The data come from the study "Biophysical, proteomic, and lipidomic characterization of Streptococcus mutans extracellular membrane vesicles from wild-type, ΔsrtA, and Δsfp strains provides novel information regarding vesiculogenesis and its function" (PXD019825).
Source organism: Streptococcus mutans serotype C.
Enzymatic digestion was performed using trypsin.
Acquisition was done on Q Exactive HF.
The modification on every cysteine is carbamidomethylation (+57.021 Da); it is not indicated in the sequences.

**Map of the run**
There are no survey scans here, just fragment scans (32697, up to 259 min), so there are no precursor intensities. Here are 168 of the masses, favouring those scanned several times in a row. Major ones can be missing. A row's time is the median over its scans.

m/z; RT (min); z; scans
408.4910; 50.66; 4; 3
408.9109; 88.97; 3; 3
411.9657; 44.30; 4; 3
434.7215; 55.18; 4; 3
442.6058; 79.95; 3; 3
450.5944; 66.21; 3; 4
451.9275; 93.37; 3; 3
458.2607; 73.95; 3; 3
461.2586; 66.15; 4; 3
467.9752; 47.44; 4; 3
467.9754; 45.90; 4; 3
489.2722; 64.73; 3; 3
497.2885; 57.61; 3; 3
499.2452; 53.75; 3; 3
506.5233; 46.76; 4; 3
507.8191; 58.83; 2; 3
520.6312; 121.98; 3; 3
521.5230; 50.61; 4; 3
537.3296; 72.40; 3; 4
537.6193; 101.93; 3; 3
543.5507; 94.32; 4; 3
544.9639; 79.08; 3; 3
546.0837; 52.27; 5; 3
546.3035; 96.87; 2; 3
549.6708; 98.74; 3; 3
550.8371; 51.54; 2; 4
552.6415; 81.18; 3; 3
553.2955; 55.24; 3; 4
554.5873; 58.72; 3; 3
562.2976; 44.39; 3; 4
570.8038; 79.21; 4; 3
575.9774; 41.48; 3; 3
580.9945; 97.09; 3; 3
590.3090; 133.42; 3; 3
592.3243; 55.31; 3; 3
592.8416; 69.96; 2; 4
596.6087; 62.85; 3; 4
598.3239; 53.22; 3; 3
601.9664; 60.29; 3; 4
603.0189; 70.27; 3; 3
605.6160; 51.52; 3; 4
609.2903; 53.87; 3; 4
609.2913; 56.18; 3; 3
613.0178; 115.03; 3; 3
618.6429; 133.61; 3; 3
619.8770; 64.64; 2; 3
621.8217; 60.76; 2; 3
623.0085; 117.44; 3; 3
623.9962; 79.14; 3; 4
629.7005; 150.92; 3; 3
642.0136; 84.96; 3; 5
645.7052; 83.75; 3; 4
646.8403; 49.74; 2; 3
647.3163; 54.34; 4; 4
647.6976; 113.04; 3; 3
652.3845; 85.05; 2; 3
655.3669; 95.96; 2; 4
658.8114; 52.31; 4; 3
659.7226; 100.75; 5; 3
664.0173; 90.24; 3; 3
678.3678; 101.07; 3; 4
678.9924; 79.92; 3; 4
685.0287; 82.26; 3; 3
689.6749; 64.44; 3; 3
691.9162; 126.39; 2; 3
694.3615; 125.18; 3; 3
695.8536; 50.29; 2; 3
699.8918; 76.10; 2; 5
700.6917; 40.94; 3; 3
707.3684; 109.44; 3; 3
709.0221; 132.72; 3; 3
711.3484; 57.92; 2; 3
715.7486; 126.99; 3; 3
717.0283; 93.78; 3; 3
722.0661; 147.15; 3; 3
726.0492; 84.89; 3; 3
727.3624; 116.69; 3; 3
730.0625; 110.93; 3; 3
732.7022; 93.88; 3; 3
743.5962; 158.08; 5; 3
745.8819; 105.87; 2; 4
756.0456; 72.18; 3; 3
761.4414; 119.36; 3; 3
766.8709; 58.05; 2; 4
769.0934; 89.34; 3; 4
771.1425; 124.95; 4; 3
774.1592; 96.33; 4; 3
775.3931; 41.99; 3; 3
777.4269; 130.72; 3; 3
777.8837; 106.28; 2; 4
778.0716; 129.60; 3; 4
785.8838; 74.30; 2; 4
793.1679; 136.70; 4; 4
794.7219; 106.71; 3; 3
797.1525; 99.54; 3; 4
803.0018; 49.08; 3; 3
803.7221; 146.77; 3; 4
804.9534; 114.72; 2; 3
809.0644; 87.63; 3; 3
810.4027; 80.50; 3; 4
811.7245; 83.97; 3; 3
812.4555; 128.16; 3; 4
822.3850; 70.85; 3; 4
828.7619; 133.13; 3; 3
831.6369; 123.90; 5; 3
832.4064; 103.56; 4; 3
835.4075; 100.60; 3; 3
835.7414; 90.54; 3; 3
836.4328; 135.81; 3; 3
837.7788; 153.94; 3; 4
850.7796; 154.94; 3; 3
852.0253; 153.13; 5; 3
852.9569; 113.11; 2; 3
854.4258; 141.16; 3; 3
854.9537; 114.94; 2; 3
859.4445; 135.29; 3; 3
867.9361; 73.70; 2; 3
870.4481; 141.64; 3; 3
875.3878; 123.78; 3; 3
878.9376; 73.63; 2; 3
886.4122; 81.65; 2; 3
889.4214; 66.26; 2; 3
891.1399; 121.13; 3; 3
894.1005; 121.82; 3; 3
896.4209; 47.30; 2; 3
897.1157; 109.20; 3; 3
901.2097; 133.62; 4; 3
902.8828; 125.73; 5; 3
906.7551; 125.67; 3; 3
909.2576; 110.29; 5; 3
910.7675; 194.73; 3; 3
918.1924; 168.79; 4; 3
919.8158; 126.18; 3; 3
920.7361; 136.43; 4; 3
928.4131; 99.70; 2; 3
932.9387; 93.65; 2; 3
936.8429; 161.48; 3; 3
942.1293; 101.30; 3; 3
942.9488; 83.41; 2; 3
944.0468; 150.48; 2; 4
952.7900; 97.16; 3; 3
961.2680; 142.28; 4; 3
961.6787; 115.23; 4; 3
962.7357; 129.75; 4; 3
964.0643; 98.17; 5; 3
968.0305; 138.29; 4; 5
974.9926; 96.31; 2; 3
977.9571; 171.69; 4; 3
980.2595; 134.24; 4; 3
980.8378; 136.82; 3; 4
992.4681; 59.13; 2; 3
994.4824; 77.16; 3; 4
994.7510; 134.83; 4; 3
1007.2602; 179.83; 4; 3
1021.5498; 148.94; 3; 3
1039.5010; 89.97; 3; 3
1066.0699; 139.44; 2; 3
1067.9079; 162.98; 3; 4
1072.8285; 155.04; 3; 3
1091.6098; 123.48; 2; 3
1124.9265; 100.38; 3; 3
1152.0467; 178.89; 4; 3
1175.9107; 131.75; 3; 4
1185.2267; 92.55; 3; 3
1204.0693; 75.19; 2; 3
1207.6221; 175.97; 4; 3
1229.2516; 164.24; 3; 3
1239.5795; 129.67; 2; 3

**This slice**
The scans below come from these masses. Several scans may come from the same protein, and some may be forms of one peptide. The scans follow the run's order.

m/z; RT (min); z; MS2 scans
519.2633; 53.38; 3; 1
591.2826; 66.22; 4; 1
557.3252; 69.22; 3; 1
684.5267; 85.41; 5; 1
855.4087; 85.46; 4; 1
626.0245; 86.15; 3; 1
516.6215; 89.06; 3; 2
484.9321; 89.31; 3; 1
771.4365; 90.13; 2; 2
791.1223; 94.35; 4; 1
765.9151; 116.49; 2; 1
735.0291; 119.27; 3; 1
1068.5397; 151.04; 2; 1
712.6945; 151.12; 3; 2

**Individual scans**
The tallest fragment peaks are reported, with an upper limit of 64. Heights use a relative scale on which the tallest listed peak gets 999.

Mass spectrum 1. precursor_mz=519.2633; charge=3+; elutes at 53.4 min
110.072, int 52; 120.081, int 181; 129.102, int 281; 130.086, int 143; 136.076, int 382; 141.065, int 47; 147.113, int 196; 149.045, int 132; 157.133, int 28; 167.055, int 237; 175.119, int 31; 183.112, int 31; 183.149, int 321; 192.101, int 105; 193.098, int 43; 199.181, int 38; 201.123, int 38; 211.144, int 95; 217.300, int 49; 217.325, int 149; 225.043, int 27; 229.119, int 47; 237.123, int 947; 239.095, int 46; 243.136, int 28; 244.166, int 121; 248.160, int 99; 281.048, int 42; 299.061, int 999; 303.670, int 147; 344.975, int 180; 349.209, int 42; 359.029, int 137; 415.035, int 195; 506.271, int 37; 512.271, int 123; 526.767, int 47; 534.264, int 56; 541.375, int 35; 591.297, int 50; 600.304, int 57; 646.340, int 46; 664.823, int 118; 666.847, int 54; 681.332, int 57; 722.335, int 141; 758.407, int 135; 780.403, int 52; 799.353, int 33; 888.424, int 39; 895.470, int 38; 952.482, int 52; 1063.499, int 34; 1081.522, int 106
Top candidate: TYPLEGHFVYTTK 0.99
From: Carbonic anhydrase (cah, Q8CVC3)
Assignments: {"110.072": "imm. H", "120.081": "imm. F", "129.102": "y(1)-18", "130.086": "y(1)-17", "136.076": "imm. Y", "147.113": "y(1)", "237.123": "a(2)", "248.160": "y(2)", "349.209": "y(3)", "512.271": "y(4)", "534.264": "int. PLEGH", "646.340": "y(11)^2", "681.332": "int. PLEGHF", "758.407": "y(6)", "895.470": "y(7)", "952.482": "y(8)", "1081.522": "y(9)"}

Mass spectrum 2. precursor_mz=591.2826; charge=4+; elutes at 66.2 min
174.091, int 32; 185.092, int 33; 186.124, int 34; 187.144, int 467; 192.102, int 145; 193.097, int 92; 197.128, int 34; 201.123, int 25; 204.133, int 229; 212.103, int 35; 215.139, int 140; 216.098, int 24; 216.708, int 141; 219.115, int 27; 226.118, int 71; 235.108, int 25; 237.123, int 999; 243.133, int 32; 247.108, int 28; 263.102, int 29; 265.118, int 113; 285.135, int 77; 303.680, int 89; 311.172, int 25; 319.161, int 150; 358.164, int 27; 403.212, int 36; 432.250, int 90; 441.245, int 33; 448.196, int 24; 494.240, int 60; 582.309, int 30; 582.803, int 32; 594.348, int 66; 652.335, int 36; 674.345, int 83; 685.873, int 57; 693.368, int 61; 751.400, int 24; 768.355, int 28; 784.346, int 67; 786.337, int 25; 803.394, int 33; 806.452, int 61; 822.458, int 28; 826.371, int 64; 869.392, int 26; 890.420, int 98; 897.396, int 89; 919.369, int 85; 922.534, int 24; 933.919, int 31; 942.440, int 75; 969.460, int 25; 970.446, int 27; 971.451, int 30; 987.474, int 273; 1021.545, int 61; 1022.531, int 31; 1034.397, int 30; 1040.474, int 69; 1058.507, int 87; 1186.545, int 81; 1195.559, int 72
Top candidate: TYTLEQFHFHAPSENQIDGK 0.99
From: Carbonic anhydrase (cah, Q8CVC3)
Assignments: {"185.092": "int. PS", "186.124": "y(2)-18", "187.144": "int. TL-28", "197.128": "int. TL-18", "204.133": "y(2)", "215.139": "int. TL", "237.123": "a(2)", "243.133": "int. LE", "247.108": "b(2)-18", "265.118": "b(2)", "285.135": "int. FH", "319.161": "y(3)", "432.250": "y(4)", "494.240": "y(9)^2", "674.345": "y(6)", "803.394": "y(7)", "869.392": "y(15)-17^2", "890.420": "y(8)", "933.919": "y(16)-17^2", "942.440": "y(16)^2", "969.460": "y(9)-18", "970.446": "y(9)-17", "971.451": "y(9)-17+i", "987.474": "y(9)", "1058.507": "y(10)", "1195.559": "y(11)"}

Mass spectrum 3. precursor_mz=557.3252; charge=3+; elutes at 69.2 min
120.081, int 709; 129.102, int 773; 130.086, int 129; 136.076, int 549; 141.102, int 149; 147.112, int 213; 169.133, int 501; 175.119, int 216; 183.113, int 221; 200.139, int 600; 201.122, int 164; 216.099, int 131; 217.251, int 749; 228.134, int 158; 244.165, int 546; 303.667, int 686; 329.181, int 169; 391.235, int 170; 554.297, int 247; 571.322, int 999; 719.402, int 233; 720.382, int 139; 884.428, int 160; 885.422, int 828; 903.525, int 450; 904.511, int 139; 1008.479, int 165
Top candidate: KNLSQPVAISQLFPK 0.90
From: Carbonic anhydrase (cah, Q8CVC3)
Assignments: {"120.081": "imm. F", "129.102": "y(1)-18", "130.086": "y(1)-17", "147.112": "y(1)", "244.165": "y(2)", "329.181": "int. LSQ", "391.235": "y(3)", "554.297": "b(5)-17", "571.322": "b(5)", "719.402": "y(6)", "903.525": "y(8)"}

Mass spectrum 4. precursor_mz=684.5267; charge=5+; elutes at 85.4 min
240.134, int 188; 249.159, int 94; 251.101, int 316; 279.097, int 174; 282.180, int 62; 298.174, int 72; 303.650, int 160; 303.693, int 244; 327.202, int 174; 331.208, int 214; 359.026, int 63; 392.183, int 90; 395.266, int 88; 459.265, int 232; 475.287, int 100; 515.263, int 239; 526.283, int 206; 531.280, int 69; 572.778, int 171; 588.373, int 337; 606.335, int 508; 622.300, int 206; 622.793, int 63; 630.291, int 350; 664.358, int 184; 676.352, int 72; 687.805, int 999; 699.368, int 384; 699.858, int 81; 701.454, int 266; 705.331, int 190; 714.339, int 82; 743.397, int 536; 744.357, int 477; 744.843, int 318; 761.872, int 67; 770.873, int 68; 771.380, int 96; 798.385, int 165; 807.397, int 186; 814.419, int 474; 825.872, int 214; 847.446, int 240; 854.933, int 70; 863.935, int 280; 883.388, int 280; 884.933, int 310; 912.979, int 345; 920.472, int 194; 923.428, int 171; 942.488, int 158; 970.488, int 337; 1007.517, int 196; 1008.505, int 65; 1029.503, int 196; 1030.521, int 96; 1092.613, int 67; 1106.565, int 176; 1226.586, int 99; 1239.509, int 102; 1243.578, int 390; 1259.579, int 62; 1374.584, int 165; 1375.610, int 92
Top candidate: EKEDKEAVENAPSILDYLDDDSQAHFQGVR 0.99
From: Histidine--tRNA ligase (hisS, Q8CWW2)
Assignments: {"240.134": "b(2)-18", "251.101": "int. DY-28", "279.097": "int. DY", "298.174": "int. PSI", "331.208": "y(3)", "392.183": "int. LDY", "459.265": "y(4)", "515.263": "y(9)^2", "526.283": "int. PSILD", "572.778": "y(10)^2", "606.335": "y(5)", "622.300": "b(11)^2", "630.291": "y(11)^2", "687.805": "y(12)^2", "705.331": "b(13)-18^2", "714.339": "b(13)^2", "743.397": "y(6)", "744.357": "y(13)^2", "761.872": "b(14)-18^2", "770.873": "b(14)^2", "771.380": "b(14)^2+i", "814.419": "y(7)", "825.872": "y(14)^2", "883.388": "y(15)^2", "884.933": "b(16)^2", "942.488": "y(8)", "1029.503": "y(9)", "1243.578": "b(11)", "1259.579": "y(11)", "1374.584": "y(12)"}

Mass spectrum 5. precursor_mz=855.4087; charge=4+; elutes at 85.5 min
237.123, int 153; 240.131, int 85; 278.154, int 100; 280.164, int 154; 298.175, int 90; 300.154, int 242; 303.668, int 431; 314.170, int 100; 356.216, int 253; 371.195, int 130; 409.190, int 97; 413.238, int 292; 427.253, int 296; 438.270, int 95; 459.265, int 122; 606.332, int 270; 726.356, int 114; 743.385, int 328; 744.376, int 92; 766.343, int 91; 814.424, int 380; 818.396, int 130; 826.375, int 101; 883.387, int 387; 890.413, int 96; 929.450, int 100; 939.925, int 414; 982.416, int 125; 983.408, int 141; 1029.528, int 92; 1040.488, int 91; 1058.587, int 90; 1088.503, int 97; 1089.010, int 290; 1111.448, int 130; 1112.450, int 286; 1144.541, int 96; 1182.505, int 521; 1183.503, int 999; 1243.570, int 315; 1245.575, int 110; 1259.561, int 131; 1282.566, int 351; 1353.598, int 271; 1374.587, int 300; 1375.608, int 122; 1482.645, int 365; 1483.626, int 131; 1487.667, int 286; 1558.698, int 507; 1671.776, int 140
The same neutral mass as scan 4, in a different charge state and at about the same time. Recurring here: scan 4's b(11), y(4), y(5), y(6), y(7), y(11), y(12) and y(15)^2.
Top candidate: EKEDKEAVENAPSILDYLDDDSQAHFQGVR 0.90
From: Histidine--tRNA ligase (hisS, Q8CWW2)
Assignments: {"240.131": "b(2)-18", "280.164": "int. PSI-18", "298.175": "int. PSI", "300.154": "int. EAV", "303.668": "y(5)^2", "459.265": "y(4)", "606.332": "y(5)", "726.356": "y(6)-17", "743.385": "y(6)", "814.424": "y(7)", "818.396": "b(15)-18^2", "826.375": "b(22)^3", "883.387": "y(15)^2", "929.450": "b(8)", "939.925": "y(16)^2", "1029.528": "y(9)", "1040.488": "b(9)-18", "1088.503": "y(19)^2", "1144.541": "y(10)", "1243.570": "b(11)", "1245.575": "y(22)^2", "1259.561": "y(11)", "1374.587": "y(12)", "1487.667": "y(13)"}
Probable second peptide in the scan: LIEAVAETDEDLMMK (2+), giving b(3) 356.216, y(3) 409.190, b(4) 427.253, y(6) 766.343, y(8) 982.416, y(9) 1111.448

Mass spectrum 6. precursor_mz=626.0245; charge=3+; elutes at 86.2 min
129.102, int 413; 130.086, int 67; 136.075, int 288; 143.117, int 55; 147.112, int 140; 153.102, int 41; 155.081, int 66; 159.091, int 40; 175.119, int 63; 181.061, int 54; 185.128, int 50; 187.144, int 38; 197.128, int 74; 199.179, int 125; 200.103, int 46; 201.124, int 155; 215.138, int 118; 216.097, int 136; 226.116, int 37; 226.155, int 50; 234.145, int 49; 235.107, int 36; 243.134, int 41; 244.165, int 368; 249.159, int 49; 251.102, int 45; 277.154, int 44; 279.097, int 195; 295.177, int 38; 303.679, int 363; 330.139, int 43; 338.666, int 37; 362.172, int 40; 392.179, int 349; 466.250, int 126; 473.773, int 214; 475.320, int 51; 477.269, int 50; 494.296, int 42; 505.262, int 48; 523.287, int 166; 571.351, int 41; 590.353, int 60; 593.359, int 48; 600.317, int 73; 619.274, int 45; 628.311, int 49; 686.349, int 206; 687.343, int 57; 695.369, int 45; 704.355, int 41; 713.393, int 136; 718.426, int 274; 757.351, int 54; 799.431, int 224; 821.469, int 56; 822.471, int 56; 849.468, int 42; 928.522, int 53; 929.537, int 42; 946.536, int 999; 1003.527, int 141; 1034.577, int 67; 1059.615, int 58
Top candidate: QALIDYLIPMKDKLSK 0.99
From: Histidine--tRNA ligase (hisS, Q8CWW2)
Assignments: {"129.102": "y(1)-18", "130.086": "y(1)-17", "136.075": "imm. Y", "147.112": "y(1)", "200.103": "b(2)", "234.145": "y(2)", "295.177": "b(3)-18", "392.179": "int. IDY", "473.773": "y(8)^2", "475.320": "y(4)", "505.262": "int. LIDY", "523.287": "b(5)-18", "590.353": "y(5)", "600.317": "int. PMKDK", "686.349": "b(6)-18", "687.343": "b(6)-17", "704.355": "b(6)", "799.431": "b(7)-18", "928.522": "y(8)-18", "946.536": "y(8)", "1059.615": "y(9)"}

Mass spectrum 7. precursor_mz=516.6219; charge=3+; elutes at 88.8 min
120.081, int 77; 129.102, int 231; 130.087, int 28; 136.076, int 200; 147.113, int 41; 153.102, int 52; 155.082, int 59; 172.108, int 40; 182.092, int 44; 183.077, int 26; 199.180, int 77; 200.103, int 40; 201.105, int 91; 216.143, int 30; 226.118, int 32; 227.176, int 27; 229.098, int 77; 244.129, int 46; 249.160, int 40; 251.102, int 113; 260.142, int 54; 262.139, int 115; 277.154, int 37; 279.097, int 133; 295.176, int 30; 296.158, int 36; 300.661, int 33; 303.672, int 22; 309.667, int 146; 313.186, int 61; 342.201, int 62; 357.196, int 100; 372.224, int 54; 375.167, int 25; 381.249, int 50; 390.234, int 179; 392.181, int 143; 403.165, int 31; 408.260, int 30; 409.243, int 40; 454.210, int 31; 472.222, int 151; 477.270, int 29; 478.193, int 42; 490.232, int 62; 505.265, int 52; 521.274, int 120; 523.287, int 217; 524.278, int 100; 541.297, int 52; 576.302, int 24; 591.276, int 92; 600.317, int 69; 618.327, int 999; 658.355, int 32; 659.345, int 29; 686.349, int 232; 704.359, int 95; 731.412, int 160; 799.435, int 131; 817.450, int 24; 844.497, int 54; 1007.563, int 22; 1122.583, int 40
Compared with scan 6, this peptide measures about 328.21 Da lighter. Recurring here: that scan's b(2), b(6) and y(1). Moved by the same mass, divided by the ion's charge: that scan's y(5) to 262.139 (y(2) here), y(8) to 618.327 (y(5) here), y(8)^2 to 309.667 (y(5)^2 here), y(9) to 731.412 (y(6) here).
Top candidate: QALIDYLIPMKDK 0.99
From: Histidine--tRNA ligase (hisS, Q8CWW2)
Assignments: {"129.102": "y(1)-18", "130.087": "y(1)-17", "136.076": "imm. Y", "147.113": "y(1)", "172.108": "a(2)", "182.092": "b(2)-18", "183.077": "b(2)-17", "199.180": "int. LI-28", "200.103": "b(2)", "201.105": "int. PM-28", "227.176": "int. LI", "229.098": "int. PM", "244.129": "y(2)-18", "249.160": "int. YL-28", "251.102": "int. DY-28", "260.142": "int. MK", "262.139": "y(2)", "277.154": "int. YL", "279.097": "int. DY", "295.176": "b(3)-18", "296.158": "b(3)-17", "300.661": "y(5)-18^2", "309.667": "y(5)^2", "313.186": "b(3)", "342.201": "int. LID", "357.196": "int. PMK", "372.224": "y(3)-18", "375.167": "int. MKD", "390.234": "y(3)", "392.181": "int. IDY", "408.260": "b(4)-18", "409.243": "b(4)-17", "472.222": "int. PMKD", "505.265": "int. LIDY", "521.274": "y(4)", "523.287": "b(5)-18", "541.297": "b(5)", "600.317": "y(5)-18", "618.327": "y(5)", "686.349": "b(6)-18", "704.359": "b(6)", "731.412": "y(6)", "799.435": "b(7)-18", "817.450": "b(7)", "844.497": "y(7)", "1007.563": "y(8)", "1122.583": "y(9)"}

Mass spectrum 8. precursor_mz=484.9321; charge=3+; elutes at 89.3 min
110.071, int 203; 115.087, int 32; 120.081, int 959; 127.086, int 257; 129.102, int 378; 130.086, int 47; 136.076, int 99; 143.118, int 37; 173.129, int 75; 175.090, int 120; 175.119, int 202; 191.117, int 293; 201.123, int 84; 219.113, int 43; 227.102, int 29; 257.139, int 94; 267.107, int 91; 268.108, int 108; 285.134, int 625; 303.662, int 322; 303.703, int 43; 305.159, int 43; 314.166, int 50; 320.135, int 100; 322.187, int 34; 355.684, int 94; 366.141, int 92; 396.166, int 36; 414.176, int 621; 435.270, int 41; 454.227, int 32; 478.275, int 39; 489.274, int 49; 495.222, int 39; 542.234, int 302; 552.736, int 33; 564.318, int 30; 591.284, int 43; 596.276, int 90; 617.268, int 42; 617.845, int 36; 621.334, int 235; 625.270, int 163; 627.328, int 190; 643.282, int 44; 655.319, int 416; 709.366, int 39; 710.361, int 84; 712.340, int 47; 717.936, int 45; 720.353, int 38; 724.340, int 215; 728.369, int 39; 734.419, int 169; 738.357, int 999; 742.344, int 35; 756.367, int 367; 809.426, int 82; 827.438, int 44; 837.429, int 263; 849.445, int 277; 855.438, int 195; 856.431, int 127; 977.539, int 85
Top candidate: AFGSLKDIGEIFR 0.99
From: ABC transporter permease (IGS65_002675, A0AAX1K3R7)
Assignments: {"120.081": "imm. F", "175.119": "y(1)", "191.117": "a(2)", "219.113": "b(2)", "305.159": "y(2)-17", "322.187": "y(2)", "435.270": "y(3)", "489.274": "y(8)^2", "564.318": "y(4)", "617.845": "y(11)^2", "621.334": "y(5)", "734.419": "y(6)", "849.445": "y(7)", "977.539": "y(8)"}

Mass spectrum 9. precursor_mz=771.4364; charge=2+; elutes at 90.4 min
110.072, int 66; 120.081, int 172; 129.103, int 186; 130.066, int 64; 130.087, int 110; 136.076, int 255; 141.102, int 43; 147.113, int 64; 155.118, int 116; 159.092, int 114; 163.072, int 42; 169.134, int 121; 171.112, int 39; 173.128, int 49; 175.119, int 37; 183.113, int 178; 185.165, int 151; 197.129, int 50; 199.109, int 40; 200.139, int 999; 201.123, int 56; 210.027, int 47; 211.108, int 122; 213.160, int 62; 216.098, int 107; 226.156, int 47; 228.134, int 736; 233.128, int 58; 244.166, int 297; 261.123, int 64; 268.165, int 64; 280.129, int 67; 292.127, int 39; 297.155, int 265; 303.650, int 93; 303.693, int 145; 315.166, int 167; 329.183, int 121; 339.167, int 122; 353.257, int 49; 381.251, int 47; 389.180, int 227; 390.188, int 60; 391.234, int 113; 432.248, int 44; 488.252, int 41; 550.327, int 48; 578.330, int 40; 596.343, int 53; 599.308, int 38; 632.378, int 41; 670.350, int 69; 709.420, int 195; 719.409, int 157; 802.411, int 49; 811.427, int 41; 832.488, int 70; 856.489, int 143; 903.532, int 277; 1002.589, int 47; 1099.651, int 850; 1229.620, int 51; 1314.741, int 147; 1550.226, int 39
Relative to scan 3, this peptide measures about 128.10 Da lighter. The peaks in common include that scan's y(1), y(2), y(3), y(6) and y(8).
Top candidate: NLSQPVAISQLFPK 0.99
From: Carbonic anhydrase (cah, Q8CVC3)
Assignments: {"120.081": "imm. F", "129.103": "y(1)-18", "130.087": "y(1)-17", "147.113": "y(1)", "169.134": "int. PV-28", "171.112": "int. VA", "173.128": "int. LS-28", "183.113": "int. LS-18", "197.129": "int. PV", "200.139": "a(2)", "201.123": "int. LS", "211.108": "b(2)-17", "216.098": "int. SQ", "226.156": "y(2)-18", "228.134": "b(2)", "244.166": "y(2)", "268.165": "int. PVA", "297.155": "b(3)-18", "315.166": "b(3)", "329.183": "int. LSQ", "381.251": "int. PVAI", "391.234": "y(3)", "550.327": "y(10)^2", "596.343": "int. PVAISQ", "632.378": "y(5)", "719.409": "y(6)", "832.488": "y(7)", "903.532": "y(8)", "1002.589": "y(9)", "1099.651": "y(10)", "1314.741": "y(12)"}

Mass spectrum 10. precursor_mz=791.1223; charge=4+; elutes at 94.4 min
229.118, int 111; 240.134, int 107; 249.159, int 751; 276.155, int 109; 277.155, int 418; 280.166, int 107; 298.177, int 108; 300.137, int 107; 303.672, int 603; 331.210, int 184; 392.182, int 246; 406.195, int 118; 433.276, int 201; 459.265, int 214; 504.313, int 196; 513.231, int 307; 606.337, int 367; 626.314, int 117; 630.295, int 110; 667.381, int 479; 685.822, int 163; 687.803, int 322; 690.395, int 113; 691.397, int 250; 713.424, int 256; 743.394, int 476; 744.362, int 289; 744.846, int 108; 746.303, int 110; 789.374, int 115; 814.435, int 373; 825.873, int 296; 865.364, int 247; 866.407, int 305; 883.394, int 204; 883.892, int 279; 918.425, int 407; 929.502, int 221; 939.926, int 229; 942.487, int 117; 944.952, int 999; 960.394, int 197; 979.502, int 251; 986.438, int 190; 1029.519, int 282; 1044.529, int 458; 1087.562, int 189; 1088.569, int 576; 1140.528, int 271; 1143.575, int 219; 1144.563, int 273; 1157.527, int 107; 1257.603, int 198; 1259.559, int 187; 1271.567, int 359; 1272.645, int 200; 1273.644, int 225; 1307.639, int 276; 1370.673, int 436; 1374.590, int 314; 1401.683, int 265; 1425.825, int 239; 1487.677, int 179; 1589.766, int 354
Relative to scan 4, this peptide measures about 257.14 Da lighter. Recurring here: that scan's y(8), y(9), y(11), y(11)^2, y(12), y(12)^2, y(14)^2 and y(15)^2. Moved by the same mass: that scan's b(11) to 986.438 (b(9) here).
Top candidate: EDKEAVENAPSILDYLDDDSQAHFQGVR 0.99
From: Histidine--tRNA ligase (hisS, Q8CWW2)
Assignments: {"280.166": "int. PSI-18", "298.177": "int. PSI", "303.672": "y(5)^2", "331.210": "y(3)", "392.182": "b(7)-18^2", "459.265": "y(4)", "606.337": "y(5)", "630.295": "y(11)^2", "687.803": "y(12)^2", "743.394": "y(6)", "814.435": "y(7)", "825.873": "y(14)^2", "883.394": "y(15)^2", "883.892": "y(15)^2+i", "939.926": "y(16)^2", "942.487": "y(8)", "986.438": "b(9)", "1029.519": "y(9)", "1144.563": "y(10)", "1259.559": "y(11)", "1374.590": "y(12)", "1487.677": "y(13)"}

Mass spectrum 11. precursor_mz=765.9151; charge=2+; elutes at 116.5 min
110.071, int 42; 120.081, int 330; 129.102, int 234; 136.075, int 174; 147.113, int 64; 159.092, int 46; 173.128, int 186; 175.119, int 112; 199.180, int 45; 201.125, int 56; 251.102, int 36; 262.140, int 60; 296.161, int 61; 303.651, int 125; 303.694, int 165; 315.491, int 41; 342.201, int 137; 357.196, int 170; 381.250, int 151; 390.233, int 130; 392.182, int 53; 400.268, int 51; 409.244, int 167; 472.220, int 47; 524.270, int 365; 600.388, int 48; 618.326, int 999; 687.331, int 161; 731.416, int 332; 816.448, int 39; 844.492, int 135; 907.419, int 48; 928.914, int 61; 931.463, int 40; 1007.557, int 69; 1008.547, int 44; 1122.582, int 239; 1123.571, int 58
Relative to scan 7, the neutral mass is about 17.03 Da lighter. Shared peaks include scan 7's y(1), y(2), y(3), y(5), y(6), y(7), y(8) and y(9). Moved by the same mass: scan 7's b(3) to 296.161, b(5) to 524.270, b(6) to 687.331.
Top candidate: [Gln->pyro-Glu]-QALIDYLIPMKDK 0.99
From: Histidine--tRNA ligase (hisS, Q8CWW2)
Assignments: {"129.102": "y(1)-18", "136.075": "imm. Y", "147.113": "y(1)", "262.140": "y(2)", "296.161": "b(3)", "342.201": "int. LID", "357.196": "int. PMK", "381.250": "a(4)", "390.233": "y(3)", "392.182": "int. IDY", "409.244": "b(4)", "472.220": "int. PMKD", "524.270": "b(5)", "618.326": "y(5)", "687.331": "b(6)", "731.416": "y(6)", "844.492": "y(7)", "1007.557": "y(8)", "1122.582": "y(9)", "1123.571": "b(10)-18"}

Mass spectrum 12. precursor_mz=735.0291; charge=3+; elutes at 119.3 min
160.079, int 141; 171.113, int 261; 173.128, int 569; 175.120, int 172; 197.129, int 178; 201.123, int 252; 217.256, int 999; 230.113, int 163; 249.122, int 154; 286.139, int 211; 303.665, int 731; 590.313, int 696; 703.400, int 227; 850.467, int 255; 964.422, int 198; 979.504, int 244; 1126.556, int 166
Top candidate: GLDYYNHTIFEFITQVDK 0.90
From: Histidine--tRNA ligase (hisS, Q8CWW2)
Assignments: {"171.113": "b(2)", "230.113": "int. TQ", "286.139": "b(3)", "590.313": "y(5)", "703.400": "y(6)", "850.467": "y(7)", "964.422": "b(8)", "979.504": "y(8)"}

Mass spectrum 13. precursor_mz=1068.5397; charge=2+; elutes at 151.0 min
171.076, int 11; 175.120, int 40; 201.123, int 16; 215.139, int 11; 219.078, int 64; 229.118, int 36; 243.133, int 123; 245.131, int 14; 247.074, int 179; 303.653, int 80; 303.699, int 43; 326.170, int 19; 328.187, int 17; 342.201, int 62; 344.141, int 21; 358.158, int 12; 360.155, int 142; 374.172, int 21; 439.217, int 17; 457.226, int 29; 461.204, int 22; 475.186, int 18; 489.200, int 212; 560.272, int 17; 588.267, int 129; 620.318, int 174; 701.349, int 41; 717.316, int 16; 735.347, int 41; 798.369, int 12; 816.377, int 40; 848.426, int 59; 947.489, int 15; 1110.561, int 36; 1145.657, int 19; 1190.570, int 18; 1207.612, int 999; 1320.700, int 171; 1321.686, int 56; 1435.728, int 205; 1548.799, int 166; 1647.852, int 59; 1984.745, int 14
Top candidate: DMLEVLDIPYVIDTNMVR 0.99
From: Histidine--tRNA ligase (hisS, Q8CWW2)
Assignments: {"175.120": "y(1)", "201.123": "int. EV-28", "215.139": "int. LE-28", "219.078": "a(2)", "229.118": "int. EV", "243.133": "int. LE", "245.131": "int. ML", "247.074": "b(2)", "326.170": "int. DIP", "328.187": "int. VLD", "342.201": "int. LEV", "360.155": "b(3)", "374.172": "int. MLE", "457.226": "int. EVLD", "461.204": "a(4)", "489.200": "b(4)", "560.272": "a(5)", "588.267": "b(5)", "620.318": "y(5)", "701.349": "b(6)", "735.347": "y(6)", "798.369": "b(7)-18", "816.377": "b(7)", "848.426": "y(7)", "947.489": "y(8)", "1110.561": "y(9)", "1190.570": "y(10)-17", "1207.612": "y(10)", "1320.700": "y(11)", "1435.728": "y(12)", "1548.799": "y(13)", "1647.852": "y(14)"}

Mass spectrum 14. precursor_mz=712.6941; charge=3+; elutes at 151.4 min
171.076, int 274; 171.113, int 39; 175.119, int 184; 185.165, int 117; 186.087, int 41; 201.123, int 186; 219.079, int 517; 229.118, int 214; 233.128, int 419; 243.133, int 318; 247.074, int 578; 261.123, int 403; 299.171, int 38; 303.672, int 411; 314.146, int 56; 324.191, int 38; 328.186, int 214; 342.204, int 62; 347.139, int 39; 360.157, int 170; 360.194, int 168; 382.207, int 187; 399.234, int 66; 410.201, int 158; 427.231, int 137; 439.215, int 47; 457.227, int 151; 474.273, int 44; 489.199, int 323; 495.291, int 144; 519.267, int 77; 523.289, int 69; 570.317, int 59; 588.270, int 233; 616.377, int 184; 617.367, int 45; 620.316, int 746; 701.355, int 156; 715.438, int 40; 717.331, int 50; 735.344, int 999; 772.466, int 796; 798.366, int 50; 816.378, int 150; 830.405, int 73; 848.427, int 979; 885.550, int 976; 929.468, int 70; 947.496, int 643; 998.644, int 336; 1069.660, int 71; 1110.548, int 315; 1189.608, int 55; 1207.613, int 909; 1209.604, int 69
The same neutral mass as scan 13, at another charge and at about the same time. Recurring here: that scan's b(7), y(1), y(5), y(6), y(7), y(8), y(9) and y(10).
Top candidate: DMLEVLDIPYVIDTNMVR 0.99
From: Histidine--tRNA ligase (hisS, Q8CWW2)
Assignments: {"175.119": "y(1)", "201.123": "int. EV-28", "219.079": "a(2)", "229.118": "int. EV", "233.128": "int. PY-28", "243.133": "int. LE", "247.074": "b(2)", "261.123": "int. PY", "324.191": "int. LEV-18", "328.186": "int. VLD", "342.204": "int. LEV", "347.139": "int. TNM", "360.157": "b(3)", "360.194": "int. PYV", "457.227": "int. EVLD", "489.199": "b(4)", "519.267": "y(4)", "588.270": "b(5)", "620.316": "y(5)", "701.355": "b(6)", "717.331": "y(6)-18", "735.344": "y(6)", "798.366": "b(7)-18", "816.378": "b(7)", "848.427": "y(7)", "929.468": "b(8)", "947.496": "y(8)", "1110.548": "y(9)", "1189.608": "y(10)-18", "1207.613": "y(10)"}
Probable second peptide in the scan: LGANAILGVSIAVAR (2+), giving b(2) 171.113, b(5) 427.231, y(6) 616.377, y(8) 772.466, y(9) 885.550

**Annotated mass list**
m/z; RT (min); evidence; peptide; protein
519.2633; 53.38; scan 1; TYPLEGHFVYTTK; cah
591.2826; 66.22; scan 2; TYTLEQFHFHAPSENQIDGK; cah
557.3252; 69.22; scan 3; KNLSQPVAISQLFPK; cah
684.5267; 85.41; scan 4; EKEDKEAVENAPSILDYLDDDSQAHFQGVR; hisS
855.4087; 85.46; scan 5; EKEDKEAVENAPSILDYLDDDSQAHFQGVR; hisS
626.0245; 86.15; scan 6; QALIDYLIPMKDKLSK; hisS
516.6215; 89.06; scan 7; QALIDYLIPMKDK; hisS
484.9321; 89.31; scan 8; AFGSLKDIGEIFR; ABC transporter permease (A0AAX1K3R7)
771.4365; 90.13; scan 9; NLSQPVAISQLFPK; cah
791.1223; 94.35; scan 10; EDKEAVENAPSILDYLDDDSQAHFQGVR; hisS
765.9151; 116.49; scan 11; [Gln->pyro-Glu]-QALIDYLIPMKDK; hisS
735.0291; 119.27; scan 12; GLDYYNHTIFEFITQVDK; hisS
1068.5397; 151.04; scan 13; DMLEVLDIPYVIDTNMVR; hisS
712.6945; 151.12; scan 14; DMLEVLDIPYVIDTNMVR; hisS

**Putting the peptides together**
- Scans 1, 2, 3 and 9: 4 peptides of Carbonic anhydrase (cah, Q8CVC3). These scans cover residues 114-146 and 181-195 of its 256 residues.
- Scans 4, 5, 6, 7, 10, 11, 12, 13 and 14: 6 peptides of Histidine--tRNA ligase (hisS, Q8CWW2). These scans cover residues 179-194 and 212-277 of its 429 residues.